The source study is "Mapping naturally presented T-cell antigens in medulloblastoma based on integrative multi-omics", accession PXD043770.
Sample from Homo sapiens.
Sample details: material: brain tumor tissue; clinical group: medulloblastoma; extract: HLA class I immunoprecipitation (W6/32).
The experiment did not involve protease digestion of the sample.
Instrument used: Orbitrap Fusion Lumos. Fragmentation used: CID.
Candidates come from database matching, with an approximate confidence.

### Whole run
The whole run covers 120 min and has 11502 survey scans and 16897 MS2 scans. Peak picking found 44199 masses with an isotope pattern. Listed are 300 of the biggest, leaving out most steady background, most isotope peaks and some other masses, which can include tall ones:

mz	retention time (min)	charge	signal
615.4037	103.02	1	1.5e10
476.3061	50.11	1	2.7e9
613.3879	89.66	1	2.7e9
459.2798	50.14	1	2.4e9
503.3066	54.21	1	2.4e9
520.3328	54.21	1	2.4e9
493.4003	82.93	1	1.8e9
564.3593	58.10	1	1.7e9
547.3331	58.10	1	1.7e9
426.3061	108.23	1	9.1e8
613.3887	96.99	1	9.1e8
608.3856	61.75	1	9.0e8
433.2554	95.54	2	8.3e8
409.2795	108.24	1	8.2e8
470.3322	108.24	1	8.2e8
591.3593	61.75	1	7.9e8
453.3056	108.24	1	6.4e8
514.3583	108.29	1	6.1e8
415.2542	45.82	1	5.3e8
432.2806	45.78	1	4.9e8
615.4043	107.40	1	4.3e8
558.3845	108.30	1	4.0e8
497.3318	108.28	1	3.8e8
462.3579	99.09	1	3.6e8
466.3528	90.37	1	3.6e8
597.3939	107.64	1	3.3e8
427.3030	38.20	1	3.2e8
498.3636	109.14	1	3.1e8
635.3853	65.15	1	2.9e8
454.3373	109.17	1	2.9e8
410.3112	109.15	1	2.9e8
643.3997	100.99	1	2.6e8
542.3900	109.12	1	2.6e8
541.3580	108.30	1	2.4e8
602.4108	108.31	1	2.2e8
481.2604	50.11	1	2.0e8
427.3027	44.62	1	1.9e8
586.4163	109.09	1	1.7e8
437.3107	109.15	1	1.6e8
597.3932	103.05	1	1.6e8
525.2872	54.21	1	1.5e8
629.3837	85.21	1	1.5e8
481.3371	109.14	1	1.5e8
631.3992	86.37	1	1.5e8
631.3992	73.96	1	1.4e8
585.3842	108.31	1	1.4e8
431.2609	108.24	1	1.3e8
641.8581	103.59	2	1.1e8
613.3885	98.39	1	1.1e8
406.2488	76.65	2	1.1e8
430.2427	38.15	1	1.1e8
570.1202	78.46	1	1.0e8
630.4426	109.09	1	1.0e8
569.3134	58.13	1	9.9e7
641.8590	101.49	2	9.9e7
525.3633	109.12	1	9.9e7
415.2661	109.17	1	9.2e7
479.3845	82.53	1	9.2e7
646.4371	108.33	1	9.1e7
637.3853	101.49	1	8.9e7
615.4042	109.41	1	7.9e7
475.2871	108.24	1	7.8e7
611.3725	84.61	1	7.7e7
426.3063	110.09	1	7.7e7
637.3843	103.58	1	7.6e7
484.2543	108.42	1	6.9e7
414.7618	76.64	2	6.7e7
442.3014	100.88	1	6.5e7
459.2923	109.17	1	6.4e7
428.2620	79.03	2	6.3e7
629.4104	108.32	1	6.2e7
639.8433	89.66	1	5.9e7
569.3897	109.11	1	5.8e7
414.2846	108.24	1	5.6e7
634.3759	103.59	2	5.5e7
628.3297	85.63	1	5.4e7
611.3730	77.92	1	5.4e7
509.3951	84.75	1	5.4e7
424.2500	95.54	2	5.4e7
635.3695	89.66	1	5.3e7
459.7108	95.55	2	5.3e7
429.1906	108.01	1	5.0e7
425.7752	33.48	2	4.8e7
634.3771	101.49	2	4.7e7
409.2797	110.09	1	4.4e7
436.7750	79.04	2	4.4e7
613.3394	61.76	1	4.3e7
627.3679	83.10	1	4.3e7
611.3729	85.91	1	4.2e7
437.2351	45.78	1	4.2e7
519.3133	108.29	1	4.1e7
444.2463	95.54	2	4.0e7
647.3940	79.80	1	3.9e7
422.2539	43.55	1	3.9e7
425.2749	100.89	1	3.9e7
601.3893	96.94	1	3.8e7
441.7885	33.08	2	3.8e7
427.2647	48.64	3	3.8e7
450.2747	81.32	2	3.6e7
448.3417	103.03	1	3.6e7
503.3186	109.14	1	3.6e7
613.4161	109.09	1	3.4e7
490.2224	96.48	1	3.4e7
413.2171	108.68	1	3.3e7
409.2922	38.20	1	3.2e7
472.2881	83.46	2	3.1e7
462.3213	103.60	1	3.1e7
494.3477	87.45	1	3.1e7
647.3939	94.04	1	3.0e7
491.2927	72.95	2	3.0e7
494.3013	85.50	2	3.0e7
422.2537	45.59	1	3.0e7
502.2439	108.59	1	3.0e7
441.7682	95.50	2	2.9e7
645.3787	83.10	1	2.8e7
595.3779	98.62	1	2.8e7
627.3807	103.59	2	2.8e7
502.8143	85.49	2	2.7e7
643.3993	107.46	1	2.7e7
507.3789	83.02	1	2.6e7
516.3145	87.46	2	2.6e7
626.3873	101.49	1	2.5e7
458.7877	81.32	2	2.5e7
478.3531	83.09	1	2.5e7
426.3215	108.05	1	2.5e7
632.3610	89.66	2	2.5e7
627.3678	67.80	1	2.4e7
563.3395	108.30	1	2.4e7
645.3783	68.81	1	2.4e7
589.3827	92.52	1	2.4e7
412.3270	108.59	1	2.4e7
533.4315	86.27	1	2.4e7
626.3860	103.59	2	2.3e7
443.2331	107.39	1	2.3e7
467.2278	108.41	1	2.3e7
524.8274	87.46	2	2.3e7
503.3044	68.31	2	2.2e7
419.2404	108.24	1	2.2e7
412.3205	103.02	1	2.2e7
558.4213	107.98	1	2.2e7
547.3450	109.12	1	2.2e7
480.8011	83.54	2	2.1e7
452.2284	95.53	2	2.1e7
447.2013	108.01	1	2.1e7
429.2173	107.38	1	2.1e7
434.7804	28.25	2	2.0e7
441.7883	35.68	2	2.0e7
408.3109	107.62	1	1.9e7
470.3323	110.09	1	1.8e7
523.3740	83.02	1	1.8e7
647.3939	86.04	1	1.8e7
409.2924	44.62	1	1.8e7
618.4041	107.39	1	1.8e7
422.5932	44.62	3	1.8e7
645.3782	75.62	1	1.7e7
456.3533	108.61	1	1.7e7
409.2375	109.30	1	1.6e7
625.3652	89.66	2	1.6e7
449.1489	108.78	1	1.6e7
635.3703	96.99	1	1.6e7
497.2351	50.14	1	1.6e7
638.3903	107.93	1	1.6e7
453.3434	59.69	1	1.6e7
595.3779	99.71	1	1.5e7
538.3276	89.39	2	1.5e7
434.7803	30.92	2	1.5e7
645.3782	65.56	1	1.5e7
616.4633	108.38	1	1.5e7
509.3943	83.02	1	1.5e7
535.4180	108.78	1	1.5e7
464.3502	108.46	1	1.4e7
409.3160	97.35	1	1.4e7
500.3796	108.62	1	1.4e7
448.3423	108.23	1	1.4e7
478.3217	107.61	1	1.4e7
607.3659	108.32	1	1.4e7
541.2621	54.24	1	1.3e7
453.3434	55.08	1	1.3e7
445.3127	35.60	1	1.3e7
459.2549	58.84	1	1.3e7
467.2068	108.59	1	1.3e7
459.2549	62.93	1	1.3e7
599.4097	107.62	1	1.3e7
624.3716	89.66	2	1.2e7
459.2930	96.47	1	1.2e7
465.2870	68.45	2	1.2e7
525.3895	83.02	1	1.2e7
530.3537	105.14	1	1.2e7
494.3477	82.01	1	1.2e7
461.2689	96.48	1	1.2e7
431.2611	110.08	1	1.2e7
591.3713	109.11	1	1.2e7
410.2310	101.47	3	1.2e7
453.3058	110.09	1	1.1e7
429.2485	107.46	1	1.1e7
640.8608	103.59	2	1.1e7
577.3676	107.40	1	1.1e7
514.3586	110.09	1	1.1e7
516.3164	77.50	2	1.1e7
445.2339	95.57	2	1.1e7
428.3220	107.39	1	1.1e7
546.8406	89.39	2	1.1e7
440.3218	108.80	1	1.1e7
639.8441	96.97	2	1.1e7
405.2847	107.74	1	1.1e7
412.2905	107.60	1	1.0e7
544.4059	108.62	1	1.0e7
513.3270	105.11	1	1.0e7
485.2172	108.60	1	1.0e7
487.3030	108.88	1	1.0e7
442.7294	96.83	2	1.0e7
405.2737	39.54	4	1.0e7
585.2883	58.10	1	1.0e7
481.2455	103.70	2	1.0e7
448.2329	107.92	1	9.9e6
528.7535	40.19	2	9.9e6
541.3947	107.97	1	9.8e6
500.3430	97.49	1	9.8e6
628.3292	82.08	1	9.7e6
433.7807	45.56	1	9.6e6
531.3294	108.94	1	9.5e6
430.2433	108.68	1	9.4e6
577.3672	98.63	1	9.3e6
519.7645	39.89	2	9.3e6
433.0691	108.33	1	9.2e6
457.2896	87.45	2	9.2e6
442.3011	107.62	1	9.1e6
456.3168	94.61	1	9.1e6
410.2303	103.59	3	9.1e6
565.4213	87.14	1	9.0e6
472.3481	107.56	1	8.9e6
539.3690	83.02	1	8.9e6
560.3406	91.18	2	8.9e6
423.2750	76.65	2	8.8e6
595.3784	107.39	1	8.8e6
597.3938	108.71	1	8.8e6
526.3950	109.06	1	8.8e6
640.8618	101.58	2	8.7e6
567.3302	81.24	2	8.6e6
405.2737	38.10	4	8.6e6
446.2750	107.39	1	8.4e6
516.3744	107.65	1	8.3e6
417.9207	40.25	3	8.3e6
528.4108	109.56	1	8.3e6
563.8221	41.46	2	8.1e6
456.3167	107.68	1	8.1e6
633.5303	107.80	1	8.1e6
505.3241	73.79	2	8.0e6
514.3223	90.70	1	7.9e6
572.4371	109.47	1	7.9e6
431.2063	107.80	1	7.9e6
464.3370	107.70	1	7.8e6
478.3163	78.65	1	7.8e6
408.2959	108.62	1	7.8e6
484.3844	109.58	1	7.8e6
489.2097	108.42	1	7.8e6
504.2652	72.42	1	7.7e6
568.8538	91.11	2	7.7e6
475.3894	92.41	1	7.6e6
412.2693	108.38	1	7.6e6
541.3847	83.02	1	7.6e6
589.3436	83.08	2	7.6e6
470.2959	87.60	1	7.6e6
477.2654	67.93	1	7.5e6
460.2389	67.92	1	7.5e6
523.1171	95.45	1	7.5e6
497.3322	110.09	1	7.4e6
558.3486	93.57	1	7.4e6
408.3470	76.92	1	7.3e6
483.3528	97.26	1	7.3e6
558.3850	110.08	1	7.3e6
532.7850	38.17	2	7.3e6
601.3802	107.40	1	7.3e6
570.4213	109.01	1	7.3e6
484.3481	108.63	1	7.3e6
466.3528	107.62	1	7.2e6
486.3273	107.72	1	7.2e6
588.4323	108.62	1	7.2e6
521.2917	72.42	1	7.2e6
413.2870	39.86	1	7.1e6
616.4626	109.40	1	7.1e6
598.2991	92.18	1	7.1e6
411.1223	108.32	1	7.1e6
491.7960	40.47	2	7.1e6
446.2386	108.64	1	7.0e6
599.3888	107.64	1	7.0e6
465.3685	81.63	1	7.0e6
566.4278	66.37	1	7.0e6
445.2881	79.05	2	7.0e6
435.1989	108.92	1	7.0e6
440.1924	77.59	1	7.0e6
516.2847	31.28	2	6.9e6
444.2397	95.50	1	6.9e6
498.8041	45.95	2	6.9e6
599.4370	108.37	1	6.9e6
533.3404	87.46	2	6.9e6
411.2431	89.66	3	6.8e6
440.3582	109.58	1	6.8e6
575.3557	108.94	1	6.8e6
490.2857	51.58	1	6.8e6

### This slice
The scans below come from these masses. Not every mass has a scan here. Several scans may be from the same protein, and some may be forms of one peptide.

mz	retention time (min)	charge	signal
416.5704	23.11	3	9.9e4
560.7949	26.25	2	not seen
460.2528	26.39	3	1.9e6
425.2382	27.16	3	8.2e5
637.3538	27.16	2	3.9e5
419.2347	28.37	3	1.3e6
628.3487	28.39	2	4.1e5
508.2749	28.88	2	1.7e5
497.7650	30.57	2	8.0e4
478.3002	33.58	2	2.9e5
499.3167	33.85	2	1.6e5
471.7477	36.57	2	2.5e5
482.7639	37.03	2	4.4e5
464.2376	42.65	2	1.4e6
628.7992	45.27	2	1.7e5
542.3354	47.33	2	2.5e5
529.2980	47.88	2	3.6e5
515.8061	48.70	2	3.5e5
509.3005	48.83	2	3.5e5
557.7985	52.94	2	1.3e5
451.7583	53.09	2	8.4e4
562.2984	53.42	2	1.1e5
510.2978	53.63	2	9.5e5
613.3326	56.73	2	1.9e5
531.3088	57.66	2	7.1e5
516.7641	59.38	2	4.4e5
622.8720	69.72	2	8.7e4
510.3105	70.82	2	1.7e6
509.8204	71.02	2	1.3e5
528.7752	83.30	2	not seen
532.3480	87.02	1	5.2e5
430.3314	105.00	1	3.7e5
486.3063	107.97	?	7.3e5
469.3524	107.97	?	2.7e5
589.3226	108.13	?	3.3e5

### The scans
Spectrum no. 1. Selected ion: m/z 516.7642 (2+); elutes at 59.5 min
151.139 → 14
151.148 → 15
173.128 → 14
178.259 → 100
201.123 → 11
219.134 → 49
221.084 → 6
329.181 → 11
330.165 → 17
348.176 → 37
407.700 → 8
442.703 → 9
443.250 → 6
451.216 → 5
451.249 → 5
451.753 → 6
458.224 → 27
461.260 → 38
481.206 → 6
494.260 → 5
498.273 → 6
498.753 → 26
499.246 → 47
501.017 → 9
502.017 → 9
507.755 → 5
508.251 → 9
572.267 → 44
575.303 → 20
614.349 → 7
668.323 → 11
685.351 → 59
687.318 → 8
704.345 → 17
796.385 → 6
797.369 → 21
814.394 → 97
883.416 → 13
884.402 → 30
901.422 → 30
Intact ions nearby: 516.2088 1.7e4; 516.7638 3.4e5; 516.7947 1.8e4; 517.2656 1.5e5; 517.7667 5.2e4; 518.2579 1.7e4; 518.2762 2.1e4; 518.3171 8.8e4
Annotation: 814.39 is b7, 685.35 is b6, 219.13 is y2, 572.27 is b5, 461.26 is y4, 348.18 is y3, 884.40 is b8-NH3, 901.42 is b8, 458.22 is b4, 797.37 is b7-NH3, 575.30 is y5, 330.17 is y3-H2O, 704.35 is y6, 173.13 is a2, 883.42 is b8-H2O, 329.18 is b3, 201.12 is b2, 668.32 is b6-NH3, 508.25 is p-NH3 2+, 687.32 is y6-NH3, 443.25 is y4-H2O, 796.39 is b7-H2O, 507.76 is p-H2O 2+
Proposed peptides:
- SLQENLESL, 0.99

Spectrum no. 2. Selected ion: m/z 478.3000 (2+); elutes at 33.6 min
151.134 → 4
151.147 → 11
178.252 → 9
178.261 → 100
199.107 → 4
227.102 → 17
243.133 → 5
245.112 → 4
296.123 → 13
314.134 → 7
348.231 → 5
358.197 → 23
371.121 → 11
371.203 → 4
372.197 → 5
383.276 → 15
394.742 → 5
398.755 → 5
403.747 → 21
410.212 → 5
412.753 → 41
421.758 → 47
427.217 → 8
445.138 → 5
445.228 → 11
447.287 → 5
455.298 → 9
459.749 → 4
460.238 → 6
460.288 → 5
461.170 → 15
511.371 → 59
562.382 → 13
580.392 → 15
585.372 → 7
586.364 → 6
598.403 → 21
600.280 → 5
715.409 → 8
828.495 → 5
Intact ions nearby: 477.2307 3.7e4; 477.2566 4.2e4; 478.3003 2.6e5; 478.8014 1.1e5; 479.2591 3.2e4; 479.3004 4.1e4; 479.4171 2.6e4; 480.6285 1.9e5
Annotation: 511.37 is b4, 412.75 is b7 2+, 358.20 is y3, 598.40 is b5, 403.75 is b7-H2O 2+, 580.39 is b5-H2O, 383.28 is internal RLI, 296.12 is internal SPE-H2O, 445.23 is y4, 427.22 is y4-H2O, 314.13 is internal SPE, 243.13 is y2-H2O, 348.23 is b6 2+
Proposed peptides:
- KRLISPEL, 0.50
- RILKSPEI, 0.35
More than one sequence is compatible with the scan.

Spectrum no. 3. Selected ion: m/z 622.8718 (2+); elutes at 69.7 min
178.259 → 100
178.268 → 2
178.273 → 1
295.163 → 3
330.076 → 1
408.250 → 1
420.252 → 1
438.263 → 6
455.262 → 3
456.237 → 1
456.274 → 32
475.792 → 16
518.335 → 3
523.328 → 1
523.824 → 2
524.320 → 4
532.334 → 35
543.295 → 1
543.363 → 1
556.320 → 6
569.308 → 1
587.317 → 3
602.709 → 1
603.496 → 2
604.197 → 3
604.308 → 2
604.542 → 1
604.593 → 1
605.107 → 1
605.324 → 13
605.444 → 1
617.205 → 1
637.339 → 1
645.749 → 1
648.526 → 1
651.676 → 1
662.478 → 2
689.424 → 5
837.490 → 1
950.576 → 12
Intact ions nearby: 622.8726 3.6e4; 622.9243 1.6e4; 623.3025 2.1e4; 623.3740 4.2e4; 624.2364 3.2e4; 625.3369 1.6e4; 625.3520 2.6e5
Annotation: 532.33 is b10 2+, 475.79 is b9 2+, 950.58 is b9, 556.32 is b5, 689.42 is y6, 295.16 is y2, 523.82 is b10-NH3 2+, 837.49 is b8, 408.25 is y3, 523.33 is b10-H2O 2+
Proposed peptides:
- TRNALPALLIY, 0.90

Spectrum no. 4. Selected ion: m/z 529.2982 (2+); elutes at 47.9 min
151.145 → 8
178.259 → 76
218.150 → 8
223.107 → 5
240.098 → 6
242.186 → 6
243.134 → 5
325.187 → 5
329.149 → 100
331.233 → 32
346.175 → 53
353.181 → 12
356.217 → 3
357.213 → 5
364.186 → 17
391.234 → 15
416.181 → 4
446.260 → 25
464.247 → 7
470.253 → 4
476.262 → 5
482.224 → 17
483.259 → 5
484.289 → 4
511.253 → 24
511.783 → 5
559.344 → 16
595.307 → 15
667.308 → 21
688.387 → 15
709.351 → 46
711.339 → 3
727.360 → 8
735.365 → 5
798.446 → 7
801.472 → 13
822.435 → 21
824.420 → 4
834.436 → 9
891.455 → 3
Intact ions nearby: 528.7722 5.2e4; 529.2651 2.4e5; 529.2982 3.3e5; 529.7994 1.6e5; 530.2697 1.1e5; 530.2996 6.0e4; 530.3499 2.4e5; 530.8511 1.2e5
Annotation: 709.35 is b6-H2O, 331.23 is y3, 446.26 is y4, 822.44 is b7-H2O, 482.22 is b4-NH3, 559.34 is y5, 688.39 is y6, 595.31 is b5-NH3, 801.47 is y7, 353.18 is b3-NH3, 218.15 is y2, 727.36 is b6, 240.10 is b2-NH3, 357.21 is internal DLK, 476.26 is b8-NH3 2+, 356.22 is internal IEL
Proposed peptides:
- QQIELDLKA, 0.99

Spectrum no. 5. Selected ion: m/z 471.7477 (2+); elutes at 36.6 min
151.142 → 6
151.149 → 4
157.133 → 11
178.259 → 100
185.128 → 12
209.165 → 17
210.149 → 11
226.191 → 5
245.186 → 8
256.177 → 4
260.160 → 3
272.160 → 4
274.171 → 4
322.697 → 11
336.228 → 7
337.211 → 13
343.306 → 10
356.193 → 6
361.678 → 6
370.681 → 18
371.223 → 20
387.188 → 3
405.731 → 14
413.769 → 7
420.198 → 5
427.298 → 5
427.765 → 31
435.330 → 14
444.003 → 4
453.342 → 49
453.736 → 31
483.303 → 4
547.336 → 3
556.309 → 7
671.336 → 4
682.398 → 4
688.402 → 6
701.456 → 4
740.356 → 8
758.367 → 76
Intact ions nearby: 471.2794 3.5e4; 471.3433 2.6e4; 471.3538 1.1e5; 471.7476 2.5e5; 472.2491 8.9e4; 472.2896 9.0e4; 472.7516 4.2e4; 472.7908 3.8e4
Annotation: 758.37 is y7, 370.68 is y7-H2O 2+, 185.13 is b2, 157.13 is a2, 740.36 is y7-H2O, 556.31 is y5, 356.19 is y3, 671.34 is y6, 272.16 is b3, 387.19 is b4
Proposed peptides:
- ALSDSIHTV, 0.99

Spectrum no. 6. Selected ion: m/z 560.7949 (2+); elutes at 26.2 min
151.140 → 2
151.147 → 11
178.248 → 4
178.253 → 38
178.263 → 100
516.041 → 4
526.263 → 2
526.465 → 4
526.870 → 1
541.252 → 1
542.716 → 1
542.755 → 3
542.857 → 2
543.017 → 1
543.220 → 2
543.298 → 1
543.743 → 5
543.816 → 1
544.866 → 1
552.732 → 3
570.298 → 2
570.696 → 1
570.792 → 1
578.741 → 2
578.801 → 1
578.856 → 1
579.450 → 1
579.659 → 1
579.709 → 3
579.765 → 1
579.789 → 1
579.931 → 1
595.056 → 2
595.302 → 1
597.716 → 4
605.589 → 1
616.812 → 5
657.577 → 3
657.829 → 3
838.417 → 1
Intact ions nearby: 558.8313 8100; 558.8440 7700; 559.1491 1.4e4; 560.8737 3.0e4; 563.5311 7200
Annotation: -
Proposed peptides: no reliable match

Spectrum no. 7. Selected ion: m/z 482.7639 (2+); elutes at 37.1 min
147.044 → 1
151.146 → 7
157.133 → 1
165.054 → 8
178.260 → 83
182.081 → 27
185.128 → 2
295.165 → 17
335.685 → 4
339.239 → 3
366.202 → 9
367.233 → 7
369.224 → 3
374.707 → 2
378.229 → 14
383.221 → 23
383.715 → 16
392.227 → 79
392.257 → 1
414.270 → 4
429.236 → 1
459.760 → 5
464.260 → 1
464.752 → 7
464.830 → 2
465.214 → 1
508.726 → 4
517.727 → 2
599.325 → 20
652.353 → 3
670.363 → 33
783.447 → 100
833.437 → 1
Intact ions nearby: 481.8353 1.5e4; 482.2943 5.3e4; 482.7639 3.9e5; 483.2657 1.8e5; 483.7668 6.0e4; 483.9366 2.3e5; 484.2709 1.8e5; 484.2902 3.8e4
Annotation: 783.45 is b8, 392.23 is b8 2+, 670.36 is b7, 182.08 is y1, 383.22 is b8-H2O 2+, 599.33 is b6, 295.17 is y2, 383.72 is b8-NH3 2+, 366.20 is y3, 335.69 is b7 2+, 652.35 is b7-H2O, 185.13 is internal IA, 157.13 is internal IA-CO
Proposed peptides:
- GRNASIALY, 0.90

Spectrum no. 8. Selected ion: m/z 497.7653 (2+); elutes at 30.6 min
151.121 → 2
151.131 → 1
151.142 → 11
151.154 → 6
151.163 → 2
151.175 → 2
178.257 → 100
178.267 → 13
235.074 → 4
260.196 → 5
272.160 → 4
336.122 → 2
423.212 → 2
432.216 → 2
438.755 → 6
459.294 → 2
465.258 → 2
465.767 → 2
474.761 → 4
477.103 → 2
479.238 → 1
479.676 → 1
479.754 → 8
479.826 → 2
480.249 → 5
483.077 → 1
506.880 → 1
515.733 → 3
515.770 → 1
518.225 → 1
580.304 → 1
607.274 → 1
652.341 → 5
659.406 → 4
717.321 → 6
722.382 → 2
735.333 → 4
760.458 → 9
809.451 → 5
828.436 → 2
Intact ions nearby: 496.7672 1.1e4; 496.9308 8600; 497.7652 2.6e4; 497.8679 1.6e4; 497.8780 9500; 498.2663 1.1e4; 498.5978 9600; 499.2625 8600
Annotation: 760.46 is y7, 717.32 is b7-H2O, 260.20 is y2, 659.41 is y6, 235.07 is b2, 735.33 is b7, 432.22 is b8 2+, 459.29 is y4, 423.21 is b8-H2O 2+, 336.12 is b3, 465.77 is p-CH4SO 2+, 607.27 is b6, 518.23 is b5-H2O
Proposed peptides:
- SM[Oxidation]TSLAQKI, 0.99

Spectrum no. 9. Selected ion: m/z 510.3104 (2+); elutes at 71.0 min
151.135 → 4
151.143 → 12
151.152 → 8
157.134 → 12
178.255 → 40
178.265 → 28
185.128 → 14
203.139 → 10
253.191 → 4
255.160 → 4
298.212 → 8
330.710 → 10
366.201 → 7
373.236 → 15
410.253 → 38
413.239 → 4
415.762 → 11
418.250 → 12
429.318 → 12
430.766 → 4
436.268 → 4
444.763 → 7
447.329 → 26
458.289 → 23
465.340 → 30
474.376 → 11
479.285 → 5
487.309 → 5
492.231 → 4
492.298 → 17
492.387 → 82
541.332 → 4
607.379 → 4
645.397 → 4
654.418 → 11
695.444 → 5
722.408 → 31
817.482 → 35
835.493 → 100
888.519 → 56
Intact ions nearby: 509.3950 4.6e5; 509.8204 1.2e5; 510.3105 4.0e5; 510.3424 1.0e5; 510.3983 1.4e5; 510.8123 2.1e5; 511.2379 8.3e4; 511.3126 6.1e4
Annotation: 835.49 is y7, 888.52 is b8, 817.48 is b7, 722.41 is y6, 185.13 is b2, 157.13 is a2, 418.25 is y7 2+, 654.42 is b6, 203.14 is y2, 298.21 is b3, 444.76 is b8 2+, 366.20 is y3, 479.29 is y4, 607.38 is y5, 541.33 is b5, 413.24 is b4
Proposed peptides:
- ALLDKLYAL, 0.99

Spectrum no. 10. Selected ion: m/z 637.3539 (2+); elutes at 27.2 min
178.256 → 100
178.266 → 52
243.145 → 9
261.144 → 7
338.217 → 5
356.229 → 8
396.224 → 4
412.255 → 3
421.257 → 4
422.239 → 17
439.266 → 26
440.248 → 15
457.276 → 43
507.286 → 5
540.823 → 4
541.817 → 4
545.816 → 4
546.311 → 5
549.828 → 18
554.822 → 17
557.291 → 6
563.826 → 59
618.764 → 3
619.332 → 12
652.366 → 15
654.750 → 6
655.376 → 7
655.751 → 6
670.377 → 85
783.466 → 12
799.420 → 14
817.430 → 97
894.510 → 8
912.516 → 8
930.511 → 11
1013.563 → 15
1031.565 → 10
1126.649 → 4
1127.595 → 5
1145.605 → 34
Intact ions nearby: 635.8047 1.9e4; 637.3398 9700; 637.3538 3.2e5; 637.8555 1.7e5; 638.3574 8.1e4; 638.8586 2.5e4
Annotation: 817.43 is y7, 670.38 is internal PTKETI, 563.83 is b10 2+, 457.28 is b4, 1145.61 is y10, 439.27 is b4-H2O, 554.82 is b10-H2O 2+, 440.25 is b4-NH3, 1013.56 is b9, 799.42 is y7-H2O, 619.33 is y5, 783.47 is b7, 930.51 is y8, 1031.57 is y9, 243.15 is b2, 912.52 is b8, 894.51 is b8-H2O, 655.38 is b6, 261.14 is y2, 557.29 is internal PTKET, 1127.60 is y10-H2O, 507.29 is b9 2+, 1126.65 is b10
Proposed peptides:
- KNTLPTKETIE, 0.99

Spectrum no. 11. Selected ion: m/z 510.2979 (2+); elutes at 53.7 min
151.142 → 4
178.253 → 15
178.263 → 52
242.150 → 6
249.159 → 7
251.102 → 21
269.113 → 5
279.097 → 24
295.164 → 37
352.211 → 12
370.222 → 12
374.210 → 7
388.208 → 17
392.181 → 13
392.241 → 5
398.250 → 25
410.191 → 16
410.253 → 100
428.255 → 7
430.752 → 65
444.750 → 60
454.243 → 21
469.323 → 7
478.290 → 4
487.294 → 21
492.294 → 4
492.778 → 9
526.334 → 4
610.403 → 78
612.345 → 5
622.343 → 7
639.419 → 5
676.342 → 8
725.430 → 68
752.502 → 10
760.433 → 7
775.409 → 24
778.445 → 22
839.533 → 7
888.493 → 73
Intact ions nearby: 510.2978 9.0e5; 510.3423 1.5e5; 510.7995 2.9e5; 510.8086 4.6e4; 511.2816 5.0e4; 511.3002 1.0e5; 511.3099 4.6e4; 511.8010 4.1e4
Annotation: 610.40 is b5, 888.49 is b7, 725.43 is b6, 444.75 is b7 2+, 295.16 is y2, 398.25 is b3, 279.10 is internal DY, 778.45 is y6, 251.10 is internal DY-CO, 410.19 is y3, 392.18 is y3-H2O, 760.43 is y6-H2O, 622.34 is y5, 242.15 is b2
Proposed peptides:
- LQRVIDYI, 0.99

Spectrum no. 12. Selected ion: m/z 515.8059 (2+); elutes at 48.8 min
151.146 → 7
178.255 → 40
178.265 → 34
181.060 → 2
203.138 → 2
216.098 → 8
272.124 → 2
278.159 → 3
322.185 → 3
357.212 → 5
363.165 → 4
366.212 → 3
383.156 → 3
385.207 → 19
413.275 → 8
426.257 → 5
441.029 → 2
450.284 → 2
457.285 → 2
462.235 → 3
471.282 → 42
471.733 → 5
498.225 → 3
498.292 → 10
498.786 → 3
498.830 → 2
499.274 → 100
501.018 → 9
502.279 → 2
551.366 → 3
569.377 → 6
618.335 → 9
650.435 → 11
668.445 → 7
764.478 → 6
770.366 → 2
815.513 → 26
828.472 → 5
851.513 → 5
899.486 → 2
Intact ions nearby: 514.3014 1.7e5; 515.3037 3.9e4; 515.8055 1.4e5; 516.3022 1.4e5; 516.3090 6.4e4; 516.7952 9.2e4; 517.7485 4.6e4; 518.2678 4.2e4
Annotation: 471.28 is b8 2+, 815.51 is y7, 618.34 is b5, 216.10 is b2, 413.28 is y4, 668.45 is y6, 569.38 is y5, 828.47 is b7, 363.17 is b3, 462.24 is b4, 203.14 is y2
Proposed peptides:
- SQFVRPLIA, 0.99

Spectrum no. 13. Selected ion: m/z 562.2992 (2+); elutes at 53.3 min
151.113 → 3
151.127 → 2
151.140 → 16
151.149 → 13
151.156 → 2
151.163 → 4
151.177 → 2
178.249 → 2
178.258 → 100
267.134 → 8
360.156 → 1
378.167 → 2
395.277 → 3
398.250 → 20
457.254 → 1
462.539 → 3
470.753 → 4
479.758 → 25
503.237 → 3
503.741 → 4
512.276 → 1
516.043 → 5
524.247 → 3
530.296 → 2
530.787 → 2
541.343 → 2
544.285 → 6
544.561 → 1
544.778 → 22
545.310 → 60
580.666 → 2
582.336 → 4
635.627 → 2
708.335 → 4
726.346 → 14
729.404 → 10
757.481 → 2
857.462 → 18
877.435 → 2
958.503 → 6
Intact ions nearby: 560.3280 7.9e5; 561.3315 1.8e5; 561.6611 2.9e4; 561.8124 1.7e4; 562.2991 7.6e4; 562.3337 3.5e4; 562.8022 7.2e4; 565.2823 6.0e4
Annotation: 479.76 is b8 2+, 398.25 is b3, 857.46 is b7, 726.35 is y6, 729.40 is b6, 267.13 is y2, 958.50 is b8, 582.34 is b5, 470.75 is b8-H2O 2+, 708.34 is y6-H2O, 524.25 is y4-H2O, 378.17 is y3-NH3
Proposed peptides:
- RQLPSFQTF, 0.99

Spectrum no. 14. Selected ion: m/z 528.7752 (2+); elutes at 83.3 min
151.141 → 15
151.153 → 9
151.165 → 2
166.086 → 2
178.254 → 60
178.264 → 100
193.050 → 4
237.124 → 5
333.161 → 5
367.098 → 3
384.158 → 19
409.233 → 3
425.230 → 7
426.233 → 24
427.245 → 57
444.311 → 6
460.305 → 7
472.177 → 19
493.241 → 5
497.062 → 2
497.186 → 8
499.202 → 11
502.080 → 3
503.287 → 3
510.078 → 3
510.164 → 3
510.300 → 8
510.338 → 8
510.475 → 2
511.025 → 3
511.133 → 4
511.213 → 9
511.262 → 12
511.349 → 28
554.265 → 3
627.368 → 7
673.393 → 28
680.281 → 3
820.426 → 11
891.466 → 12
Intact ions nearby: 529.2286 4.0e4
Annotation: 673.39 is b6, 384.16 is y3, 891.47 is b8, 820.43 is b7, 237.12 is y2, 554.27 is y5, 503.29 is b4, 166.09 is y1
Proposed peptides:
- IIFEGIM[Oxidation]AF, 0.99

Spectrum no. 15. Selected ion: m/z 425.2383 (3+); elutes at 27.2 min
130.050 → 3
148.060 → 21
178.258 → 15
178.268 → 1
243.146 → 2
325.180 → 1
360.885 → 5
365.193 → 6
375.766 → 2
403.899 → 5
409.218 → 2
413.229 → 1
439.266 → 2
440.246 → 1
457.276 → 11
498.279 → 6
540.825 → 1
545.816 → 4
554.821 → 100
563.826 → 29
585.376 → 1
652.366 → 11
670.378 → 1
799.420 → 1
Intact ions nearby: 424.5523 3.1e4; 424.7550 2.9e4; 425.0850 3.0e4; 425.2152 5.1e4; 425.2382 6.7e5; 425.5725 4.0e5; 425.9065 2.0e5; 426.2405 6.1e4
Same neutral mass as scan 10, in a different charge state and at about the same time. Recurring here: scan 10's b2, b4 and b10 2+.
Annotation: 554.82 is b10-H2O 2+, 563.83 is b10 2+, 148.06 is y1, 457.28 is b4, 498.28 is b9-H2O 2+, 130.05 is y1-H2O, 409.22 is y7 2+, 243.15 is b2, 439.27 is b4-H2O, 799.42 is y7-H2O, 440.25 is b4-NH3, 670.38 is internal PTKETI
Proposed peptides:
- KNTLPTKETIE, 0.90

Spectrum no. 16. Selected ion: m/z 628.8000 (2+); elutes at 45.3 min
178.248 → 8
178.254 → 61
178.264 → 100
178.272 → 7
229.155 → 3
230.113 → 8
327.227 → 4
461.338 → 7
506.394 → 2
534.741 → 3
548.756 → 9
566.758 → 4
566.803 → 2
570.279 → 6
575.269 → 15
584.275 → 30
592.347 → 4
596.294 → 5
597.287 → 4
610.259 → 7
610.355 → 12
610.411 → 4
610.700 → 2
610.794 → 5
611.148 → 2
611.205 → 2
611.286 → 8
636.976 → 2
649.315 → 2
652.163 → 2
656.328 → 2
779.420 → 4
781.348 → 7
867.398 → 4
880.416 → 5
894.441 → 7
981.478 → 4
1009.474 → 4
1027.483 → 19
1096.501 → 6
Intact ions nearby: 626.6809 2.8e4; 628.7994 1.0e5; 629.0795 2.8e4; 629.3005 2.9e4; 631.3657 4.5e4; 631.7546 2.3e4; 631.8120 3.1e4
Annotation: 584.28 is b10 2+, 1027.48 is y9, 575.27 is b10-H2O 2+, 548.76 is b9 2+, 230.11 is b2, 781.35 is y7, 894.44 is b7, 1096.50 is b9, 880.42 is y8, 1009.47 is y9-H2O, 779.42 is b6, 981.48 is b8
Proposed peptides:
- TQFVRFDSDAA, 0.99

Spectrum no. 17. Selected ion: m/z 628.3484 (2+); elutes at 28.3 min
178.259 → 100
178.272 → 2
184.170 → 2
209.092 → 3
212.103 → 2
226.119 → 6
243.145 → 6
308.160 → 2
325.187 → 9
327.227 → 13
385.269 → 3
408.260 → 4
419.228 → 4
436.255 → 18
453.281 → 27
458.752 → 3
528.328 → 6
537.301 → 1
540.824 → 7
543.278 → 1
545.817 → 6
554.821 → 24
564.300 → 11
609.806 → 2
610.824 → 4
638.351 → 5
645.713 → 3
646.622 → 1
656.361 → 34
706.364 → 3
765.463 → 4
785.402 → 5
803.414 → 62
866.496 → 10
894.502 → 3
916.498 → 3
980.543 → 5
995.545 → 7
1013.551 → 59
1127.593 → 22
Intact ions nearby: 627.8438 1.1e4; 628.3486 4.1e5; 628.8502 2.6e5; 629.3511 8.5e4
Annotation: 803.41 is y7, 1013.55 is y9, 656.36 is internal PSKETI, 453.28 is b4, 554.82 is b10 2+, 1127.59 is y10, 436.26 is b4-NH3, 564.30 is y10 2+, 325.19 is internal NPL, 995.55 is b9, 243.15 is b2, 226.12 is b2-NH3, 545.82 is b10-H2O 2+, 785.40 is y7-H2O, 765.46 is b7, 706.36 is y6, 916.50 is y8, 894.50 is b8, 458.75 is y8 2+, 212.10 is internal NP, 543.28 is internal PSKET
Proposed peptides:
- KNPLPSKETIE, 0.99

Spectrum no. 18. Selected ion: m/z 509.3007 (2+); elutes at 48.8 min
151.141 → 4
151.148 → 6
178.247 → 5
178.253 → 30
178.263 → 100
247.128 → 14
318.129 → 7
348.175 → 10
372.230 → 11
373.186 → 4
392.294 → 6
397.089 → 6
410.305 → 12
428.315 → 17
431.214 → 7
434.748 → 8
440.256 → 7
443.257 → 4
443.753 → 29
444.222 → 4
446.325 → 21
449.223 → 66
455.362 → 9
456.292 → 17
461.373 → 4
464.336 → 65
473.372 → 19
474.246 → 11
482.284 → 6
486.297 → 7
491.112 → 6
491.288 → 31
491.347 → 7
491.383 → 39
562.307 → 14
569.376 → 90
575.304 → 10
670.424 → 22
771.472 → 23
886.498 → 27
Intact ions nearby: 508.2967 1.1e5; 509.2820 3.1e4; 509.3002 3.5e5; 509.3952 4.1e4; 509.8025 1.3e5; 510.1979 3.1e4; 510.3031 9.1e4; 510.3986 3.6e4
Annotation: 569.38 is b5, 449.22 is y4, 443.75 is b8 2+, 886.50 is b8, 771.47 is b7, 670.42 is b6, 456.29 is b4, 247.13 is y2, 562.31 is y5, 348.18 is y3, 434.75 is b8-H2O 2+, 431.21 is y4-H2O, 318.13 is internal TTD
Proposed peptides:
- SRVLITTDL, 0.99

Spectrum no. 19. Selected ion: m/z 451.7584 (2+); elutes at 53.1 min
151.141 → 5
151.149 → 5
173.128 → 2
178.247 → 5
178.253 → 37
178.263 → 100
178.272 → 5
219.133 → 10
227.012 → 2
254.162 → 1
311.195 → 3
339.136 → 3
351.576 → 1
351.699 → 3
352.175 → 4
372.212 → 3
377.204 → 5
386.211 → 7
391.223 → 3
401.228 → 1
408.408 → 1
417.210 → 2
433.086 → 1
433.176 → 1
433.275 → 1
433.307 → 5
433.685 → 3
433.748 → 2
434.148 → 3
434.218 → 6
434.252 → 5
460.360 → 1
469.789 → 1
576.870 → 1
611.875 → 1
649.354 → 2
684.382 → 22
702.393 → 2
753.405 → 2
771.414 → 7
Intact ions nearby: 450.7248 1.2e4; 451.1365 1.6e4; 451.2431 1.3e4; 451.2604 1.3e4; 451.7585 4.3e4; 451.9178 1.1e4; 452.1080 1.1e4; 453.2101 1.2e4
Annotation: 684.38 is b6, 219.13 is y2, 386.21 is b7 2+, 771.41 is b7, 377.20 is b7-H2O 2+, 753.41 is b7-H2O, 649.35 is y6, 401.23 is b3, 254.16 is b2
Proposed peptides:
- PRFPSVSL, 0.55

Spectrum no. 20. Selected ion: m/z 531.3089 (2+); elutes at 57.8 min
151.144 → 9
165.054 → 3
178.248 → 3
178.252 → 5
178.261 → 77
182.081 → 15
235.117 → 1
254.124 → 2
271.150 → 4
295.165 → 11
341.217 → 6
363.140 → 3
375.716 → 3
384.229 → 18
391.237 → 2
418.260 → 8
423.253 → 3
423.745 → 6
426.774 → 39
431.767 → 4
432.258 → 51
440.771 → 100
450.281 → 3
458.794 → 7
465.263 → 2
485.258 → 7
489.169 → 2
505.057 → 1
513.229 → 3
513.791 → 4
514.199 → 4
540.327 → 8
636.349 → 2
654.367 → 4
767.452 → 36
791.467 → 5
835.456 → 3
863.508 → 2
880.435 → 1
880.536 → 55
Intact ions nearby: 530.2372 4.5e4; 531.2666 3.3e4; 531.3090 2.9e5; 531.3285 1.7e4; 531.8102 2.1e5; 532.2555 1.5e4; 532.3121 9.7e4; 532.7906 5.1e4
Annotation: 440.77 is b8 2+, 880.54 is b8, 432.26 is b8-NH3 2+, 767.45 is b7, 384.23 is b7 2+, 182.08 is y1, 295.17 is y2, 540.33 is b5, 341.22 is internal LNL, 791.47 is y7, 431.77 is b8-H2O 2+, 654.37 is b6, 271.15 is b2, 375.72 is b7-NH3 2+, 863.51 is b8-NH3, 254.12 is b2-NH3
Proposed peptides:
- NRVGLNLLY, 0.99

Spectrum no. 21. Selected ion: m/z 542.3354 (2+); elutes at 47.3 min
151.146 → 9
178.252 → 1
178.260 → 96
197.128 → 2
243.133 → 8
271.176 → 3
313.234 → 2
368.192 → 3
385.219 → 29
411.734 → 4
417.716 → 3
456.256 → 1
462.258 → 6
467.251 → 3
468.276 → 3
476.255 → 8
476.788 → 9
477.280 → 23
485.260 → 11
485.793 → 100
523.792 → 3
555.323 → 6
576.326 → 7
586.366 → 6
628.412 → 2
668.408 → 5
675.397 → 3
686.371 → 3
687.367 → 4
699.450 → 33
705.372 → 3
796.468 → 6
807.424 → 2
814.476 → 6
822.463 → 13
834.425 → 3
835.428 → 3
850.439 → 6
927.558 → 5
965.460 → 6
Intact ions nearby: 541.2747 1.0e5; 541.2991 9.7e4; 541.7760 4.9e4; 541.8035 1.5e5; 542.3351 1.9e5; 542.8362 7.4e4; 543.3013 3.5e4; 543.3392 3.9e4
Annotation: 699.45 is y6, 385.22 is b3, 476.79 is b8 2+, 796.47 is b7, 814.48 is y7, 555.32 is b5, 668.41 is b6, 927.56 is y8, 368.19 is b3-NH3, 468.28 is b8-NH3 2+, 271.18 is y2-NH3, 628.41 is y5, 456.26 is b4
Proposed peptides:
- RLDAVLQRI, 0.99

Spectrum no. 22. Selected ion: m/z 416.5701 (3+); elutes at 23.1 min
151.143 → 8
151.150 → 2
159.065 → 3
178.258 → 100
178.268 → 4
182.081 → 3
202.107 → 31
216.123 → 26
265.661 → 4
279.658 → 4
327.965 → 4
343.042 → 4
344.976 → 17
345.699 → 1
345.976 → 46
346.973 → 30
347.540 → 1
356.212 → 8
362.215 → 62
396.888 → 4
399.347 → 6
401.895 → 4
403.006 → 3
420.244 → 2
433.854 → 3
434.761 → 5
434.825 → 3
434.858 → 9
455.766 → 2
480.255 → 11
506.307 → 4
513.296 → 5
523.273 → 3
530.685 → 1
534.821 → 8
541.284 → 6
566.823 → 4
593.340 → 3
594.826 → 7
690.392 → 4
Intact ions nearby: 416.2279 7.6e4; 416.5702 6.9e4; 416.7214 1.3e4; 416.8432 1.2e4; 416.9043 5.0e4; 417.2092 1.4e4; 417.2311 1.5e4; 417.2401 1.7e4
Annotation: 480.26 is y4, 541.28 is b5-NH3, 279.66 is b5 2+, 690.39 is y6, 593.34 is y5, 182.08 is y1, 420.24 is b8 2+, 455.77 is b9 2+, 345.70 is y6 2+
Proposed peptides:
- RRTGSPLAARY, 0.90

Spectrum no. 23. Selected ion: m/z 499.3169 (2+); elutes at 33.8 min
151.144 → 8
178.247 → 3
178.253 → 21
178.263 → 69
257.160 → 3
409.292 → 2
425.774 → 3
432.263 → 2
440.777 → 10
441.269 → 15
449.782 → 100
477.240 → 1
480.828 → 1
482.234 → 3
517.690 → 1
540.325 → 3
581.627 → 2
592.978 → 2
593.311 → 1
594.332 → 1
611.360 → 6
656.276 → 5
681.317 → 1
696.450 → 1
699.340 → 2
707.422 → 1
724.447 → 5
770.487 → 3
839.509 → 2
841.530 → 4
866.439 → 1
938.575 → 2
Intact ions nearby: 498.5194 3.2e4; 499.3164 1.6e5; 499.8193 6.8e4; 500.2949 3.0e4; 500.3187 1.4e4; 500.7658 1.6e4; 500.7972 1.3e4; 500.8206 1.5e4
Annotation: 440.78 is b8 2+, 611.36 is b6, 724.45 is b7, 841.53 is y8, 540.33 is b5, 257.16 is y2-NH3, 770.49 is y7, 432.26 is b8-NH3 2+, 594.33 is b6-NH3, 696.45 is a7, 707.42 is b7-NH3
Proposed peptides:
- RAAQLAIRV, 0.90

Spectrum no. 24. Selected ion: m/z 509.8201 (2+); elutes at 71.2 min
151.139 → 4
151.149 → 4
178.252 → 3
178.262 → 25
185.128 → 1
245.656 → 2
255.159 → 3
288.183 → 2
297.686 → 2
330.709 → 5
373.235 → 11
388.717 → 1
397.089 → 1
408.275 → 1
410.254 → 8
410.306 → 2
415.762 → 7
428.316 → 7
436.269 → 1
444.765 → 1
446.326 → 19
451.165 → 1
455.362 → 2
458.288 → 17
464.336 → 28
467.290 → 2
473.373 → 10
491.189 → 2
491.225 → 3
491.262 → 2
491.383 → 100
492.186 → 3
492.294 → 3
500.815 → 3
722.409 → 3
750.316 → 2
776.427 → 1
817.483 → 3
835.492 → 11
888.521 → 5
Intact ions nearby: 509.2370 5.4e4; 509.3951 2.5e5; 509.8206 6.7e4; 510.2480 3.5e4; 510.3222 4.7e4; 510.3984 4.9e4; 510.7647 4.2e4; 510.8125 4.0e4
Compared with scan 9, this peptide measures about 0.98 Da lighter. Shared peaks include scan 9's b2, b7, b8 and b8 2+.
Annotation: 888.52 is b8, 500.82 is p-H2O 2+, 817.48 is b7, 444.77 is b8 2+, 185.13 is b2
Proposed peptides:
- ALLDKLYAL-[Amidated], 0.75

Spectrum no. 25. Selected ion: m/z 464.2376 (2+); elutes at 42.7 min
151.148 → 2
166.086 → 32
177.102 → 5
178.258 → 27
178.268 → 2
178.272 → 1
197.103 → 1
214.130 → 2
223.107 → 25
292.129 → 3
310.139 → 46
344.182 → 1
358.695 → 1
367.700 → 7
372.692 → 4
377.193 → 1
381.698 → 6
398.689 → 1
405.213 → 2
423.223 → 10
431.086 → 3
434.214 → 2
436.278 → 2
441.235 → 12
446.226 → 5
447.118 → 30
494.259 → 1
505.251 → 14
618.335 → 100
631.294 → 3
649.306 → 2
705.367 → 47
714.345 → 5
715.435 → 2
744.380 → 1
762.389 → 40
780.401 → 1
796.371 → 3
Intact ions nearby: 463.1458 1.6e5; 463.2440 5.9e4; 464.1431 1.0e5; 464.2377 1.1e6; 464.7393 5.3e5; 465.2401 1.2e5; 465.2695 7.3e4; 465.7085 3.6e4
Annotation: 618.34 is b6, 705.37 is b7, 310.14 is y3, 762.39 is b8, 166.09 is y1, 223.11 is y2, 505.25 is b5, 423.22 is y4, 381.70 is b8 2+, 714.35 is y7, 372.69 is b8-H2O 2+, 292.13 is y3-H2O, 434.21 is b4, 405.21 is y4-H2O, 214.13 is b2, 494.26 is y5, 344.18 is b7-H2O 2+, 197.10 is b2-NH3, 377.19 is b3, 744.38 is b8-H2O
Proposed peptides:
- GRYGAISGF, 0.99

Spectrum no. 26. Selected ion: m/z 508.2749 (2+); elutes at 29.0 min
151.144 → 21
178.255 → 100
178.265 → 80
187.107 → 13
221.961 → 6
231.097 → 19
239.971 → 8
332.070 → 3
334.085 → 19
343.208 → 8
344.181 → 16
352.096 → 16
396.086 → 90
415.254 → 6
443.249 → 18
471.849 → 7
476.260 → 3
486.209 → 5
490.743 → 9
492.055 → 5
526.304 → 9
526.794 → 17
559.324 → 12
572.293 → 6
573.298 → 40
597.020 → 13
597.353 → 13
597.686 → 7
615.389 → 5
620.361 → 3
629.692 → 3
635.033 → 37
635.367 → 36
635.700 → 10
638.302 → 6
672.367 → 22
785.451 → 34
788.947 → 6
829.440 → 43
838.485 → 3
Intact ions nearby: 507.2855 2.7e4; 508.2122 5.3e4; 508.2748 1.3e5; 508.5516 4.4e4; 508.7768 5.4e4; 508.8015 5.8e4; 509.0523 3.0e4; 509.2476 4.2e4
Annotation: 829.44 is b7, 573.30 is y5, 785.45 is y7, 672.37 is y6, 231.10 is b2, 443.25 is b4, 344.18 is b3, 187.11 is y2, 343.21 is y3, 572.29 is b5, 415.25 is a4
Proposed peptides:
- TELVETRPA, 0.99

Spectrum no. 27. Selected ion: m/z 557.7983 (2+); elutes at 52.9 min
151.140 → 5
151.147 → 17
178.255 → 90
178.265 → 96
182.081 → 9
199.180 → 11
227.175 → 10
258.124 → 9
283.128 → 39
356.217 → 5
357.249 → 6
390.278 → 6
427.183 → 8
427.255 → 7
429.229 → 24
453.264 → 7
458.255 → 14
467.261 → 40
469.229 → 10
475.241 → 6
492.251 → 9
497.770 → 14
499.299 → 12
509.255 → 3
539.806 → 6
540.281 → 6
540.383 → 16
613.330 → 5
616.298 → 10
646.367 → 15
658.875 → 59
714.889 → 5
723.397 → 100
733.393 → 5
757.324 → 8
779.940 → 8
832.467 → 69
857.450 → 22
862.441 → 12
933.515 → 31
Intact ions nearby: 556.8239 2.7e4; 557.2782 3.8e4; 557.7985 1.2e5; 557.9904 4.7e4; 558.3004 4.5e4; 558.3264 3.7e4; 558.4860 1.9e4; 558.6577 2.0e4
Annotation: 832.47 is b8, 467.26 is b9 2+, 283.13 is y2, 933.52 is b9, 646.37 is b6, 458.26 is b9-H2O 2+, 499.30 is b5, 469.23 is y4, 616.30 is y5, 182.08 is y1, 733.39 is b7
Proposed peptides:
- ARSAIFSVTY, 0.99

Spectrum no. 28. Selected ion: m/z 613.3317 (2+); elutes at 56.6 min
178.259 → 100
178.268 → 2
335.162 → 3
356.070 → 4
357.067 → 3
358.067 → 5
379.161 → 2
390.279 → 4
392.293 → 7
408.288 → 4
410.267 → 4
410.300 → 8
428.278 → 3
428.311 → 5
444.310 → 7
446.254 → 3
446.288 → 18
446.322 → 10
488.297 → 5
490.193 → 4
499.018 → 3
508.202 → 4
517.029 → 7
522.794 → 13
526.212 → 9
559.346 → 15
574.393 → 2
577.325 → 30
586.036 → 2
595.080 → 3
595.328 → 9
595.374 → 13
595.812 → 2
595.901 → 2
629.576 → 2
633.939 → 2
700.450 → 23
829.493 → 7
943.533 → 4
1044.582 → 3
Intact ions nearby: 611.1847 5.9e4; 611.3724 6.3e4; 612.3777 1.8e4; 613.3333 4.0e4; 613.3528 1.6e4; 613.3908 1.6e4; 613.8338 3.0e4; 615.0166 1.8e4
Annotation: 700.45 is b6, 522.79 is b9 2+, 526.21 is y4, 829.49 is b7, 488.30 is b4, 943.53 is b8, 508.20 is y4-H2O, 1044.58 is b9, 379.16 is y3-H2O
Proposed peptides:
- ARFILVENTY, 0.99

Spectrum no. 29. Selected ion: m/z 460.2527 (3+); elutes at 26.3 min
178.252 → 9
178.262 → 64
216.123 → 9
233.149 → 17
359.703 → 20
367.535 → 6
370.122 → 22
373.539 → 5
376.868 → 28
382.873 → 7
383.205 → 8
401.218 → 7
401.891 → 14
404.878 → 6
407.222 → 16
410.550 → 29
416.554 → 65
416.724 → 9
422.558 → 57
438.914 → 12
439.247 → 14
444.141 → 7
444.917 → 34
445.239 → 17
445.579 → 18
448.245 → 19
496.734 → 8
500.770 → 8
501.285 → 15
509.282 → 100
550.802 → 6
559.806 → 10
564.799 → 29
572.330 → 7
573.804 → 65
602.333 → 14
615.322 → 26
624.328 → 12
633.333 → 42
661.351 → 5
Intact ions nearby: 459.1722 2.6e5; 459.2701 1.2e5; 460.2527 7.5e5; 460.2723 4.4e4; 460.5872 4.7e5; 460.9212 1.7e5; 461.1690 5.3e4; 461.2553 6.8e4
Annotation: 509.28 is b8 2+, 573.80 is b9 2+, 564.80 is b9-H2O 2+, 615.32 is b10-H2O 2+, 359.70 is b5 2+, 445.24 is b7 2+, 233.15 is y2, 624.33 is b10 2+, 416.72 is b6 2+, 500.77 is b8-NH3 2+, 572.33 is b4-NH3, 661.35 is y6
Proposed peptides:
- RRYLENGKETL, 0.99

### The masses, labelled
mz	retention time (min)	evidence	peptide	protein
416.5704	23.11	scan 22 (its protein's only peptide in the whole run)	RRTGSPLAARY	IFIH1 (rests on one peptide)
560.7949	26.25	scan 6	unknown	-
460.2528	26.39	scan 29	RRYLENGKETL	HLA-A (or a close relative)
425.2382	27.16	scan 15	KNTLPTKETIE	TMSB10
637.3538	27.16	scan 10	KNTLPTKETIE	TMSB10
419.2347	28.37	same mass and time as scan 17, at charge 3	KNPLPSKETIE	TMSB4X
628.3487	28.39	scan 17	KNPLPSKETIE	TMSB4X
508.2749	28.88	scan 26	TELVETRPA	HLA-A (or a close relative)
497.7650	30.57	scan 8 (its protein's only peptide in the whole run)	SM[Oxidation]TSLAQKI	DMXL1 (rests on one peptide)
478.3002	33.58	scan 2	KRLISPEL (uncertain)	-
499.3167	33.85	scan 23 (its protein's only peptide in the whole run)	RAAQLAIRV	RPL32 (rests on one peptide)
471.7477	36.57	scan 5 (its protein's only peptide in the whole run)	ALSDSIHTV	PRDM4 (rests on one peptide)
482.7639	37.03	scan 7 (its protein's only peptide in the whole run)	GRNASIALY	APOLD1 (rests on one peptide)
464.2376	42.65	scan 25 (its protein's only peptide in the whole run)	GRYGAISGF	NDFIP1 (rests on one peptide)
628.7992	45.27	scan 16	TQFVRFDSDAA	HLA-A (or a close relative)
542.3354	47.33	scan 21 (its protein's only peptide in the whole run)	RLDAVLQRI	PML (rests on one peptide)
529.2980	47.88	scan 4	QQIELDLKA	EIF4A1
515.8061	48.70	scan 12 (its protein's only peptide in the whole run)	SQFVRPLIA	CHD4 (rests on one peptide)
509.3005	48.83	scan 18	SRVLITTDL	EIF4A1 (or a close relative)
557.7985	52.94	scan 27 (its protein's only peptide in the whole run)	ARSAIFSVTY	DOCK6 (rests on one peptide)
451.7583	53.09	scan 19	PRFPSVSL (uncertain)	PRR4, if the peptide is right
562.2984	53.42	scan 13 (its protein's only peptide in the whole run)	RQLPSFQTF	ESAM (rests on one peptide)
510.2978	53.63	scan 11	LQRVIDYI	ID3
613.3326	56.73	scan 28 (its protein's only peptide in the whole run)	ARFILVENTY	NIBAN2 (rests on one peptide)
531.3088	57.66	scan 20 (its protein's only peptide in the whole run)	NRVGLNLLY	SNX17 (rests on one peptide)
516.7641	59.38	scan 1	SLQENLESL	NES
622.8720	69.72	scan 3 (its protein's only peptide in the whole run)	TRNALPALLIY	PDCL (rests on one peptide)
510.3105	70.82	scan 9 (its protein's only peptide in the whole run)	ALLDKLYAL	IMP3 (rests on one peptide)
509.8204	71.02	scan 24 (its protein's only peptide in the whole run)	ALLDKLYAL-[Amidated] (uncertain)	IMP3, if the peptide is right (rests on one peptide)
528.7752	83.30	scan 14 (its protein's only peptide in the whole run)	IIFEGIM[Oxidation]AF	UCKL1 (rests on one peptide)
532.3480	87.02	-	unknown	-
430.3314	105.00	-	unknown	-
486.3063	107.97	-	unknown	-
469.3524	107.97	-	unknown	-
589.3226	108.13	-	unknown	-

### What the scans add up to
- Scans 4 and 18: 2 peptides of Eukaryotic initiation factor 4A-I (EIF4A1, P60842). These scans cover residues 92-100 and 323-331 of its 406 residues. 1 of the peptides could also come from a close relative.
- Scans 16, 26 and 29: 3 peptides of HLA class I histocompatibility antigen, A alpha chain (HLA-A, P04439). These scans cover residues 55-65, 193-203 and 252-260 of its 365 residues. Each could also come from a close relative.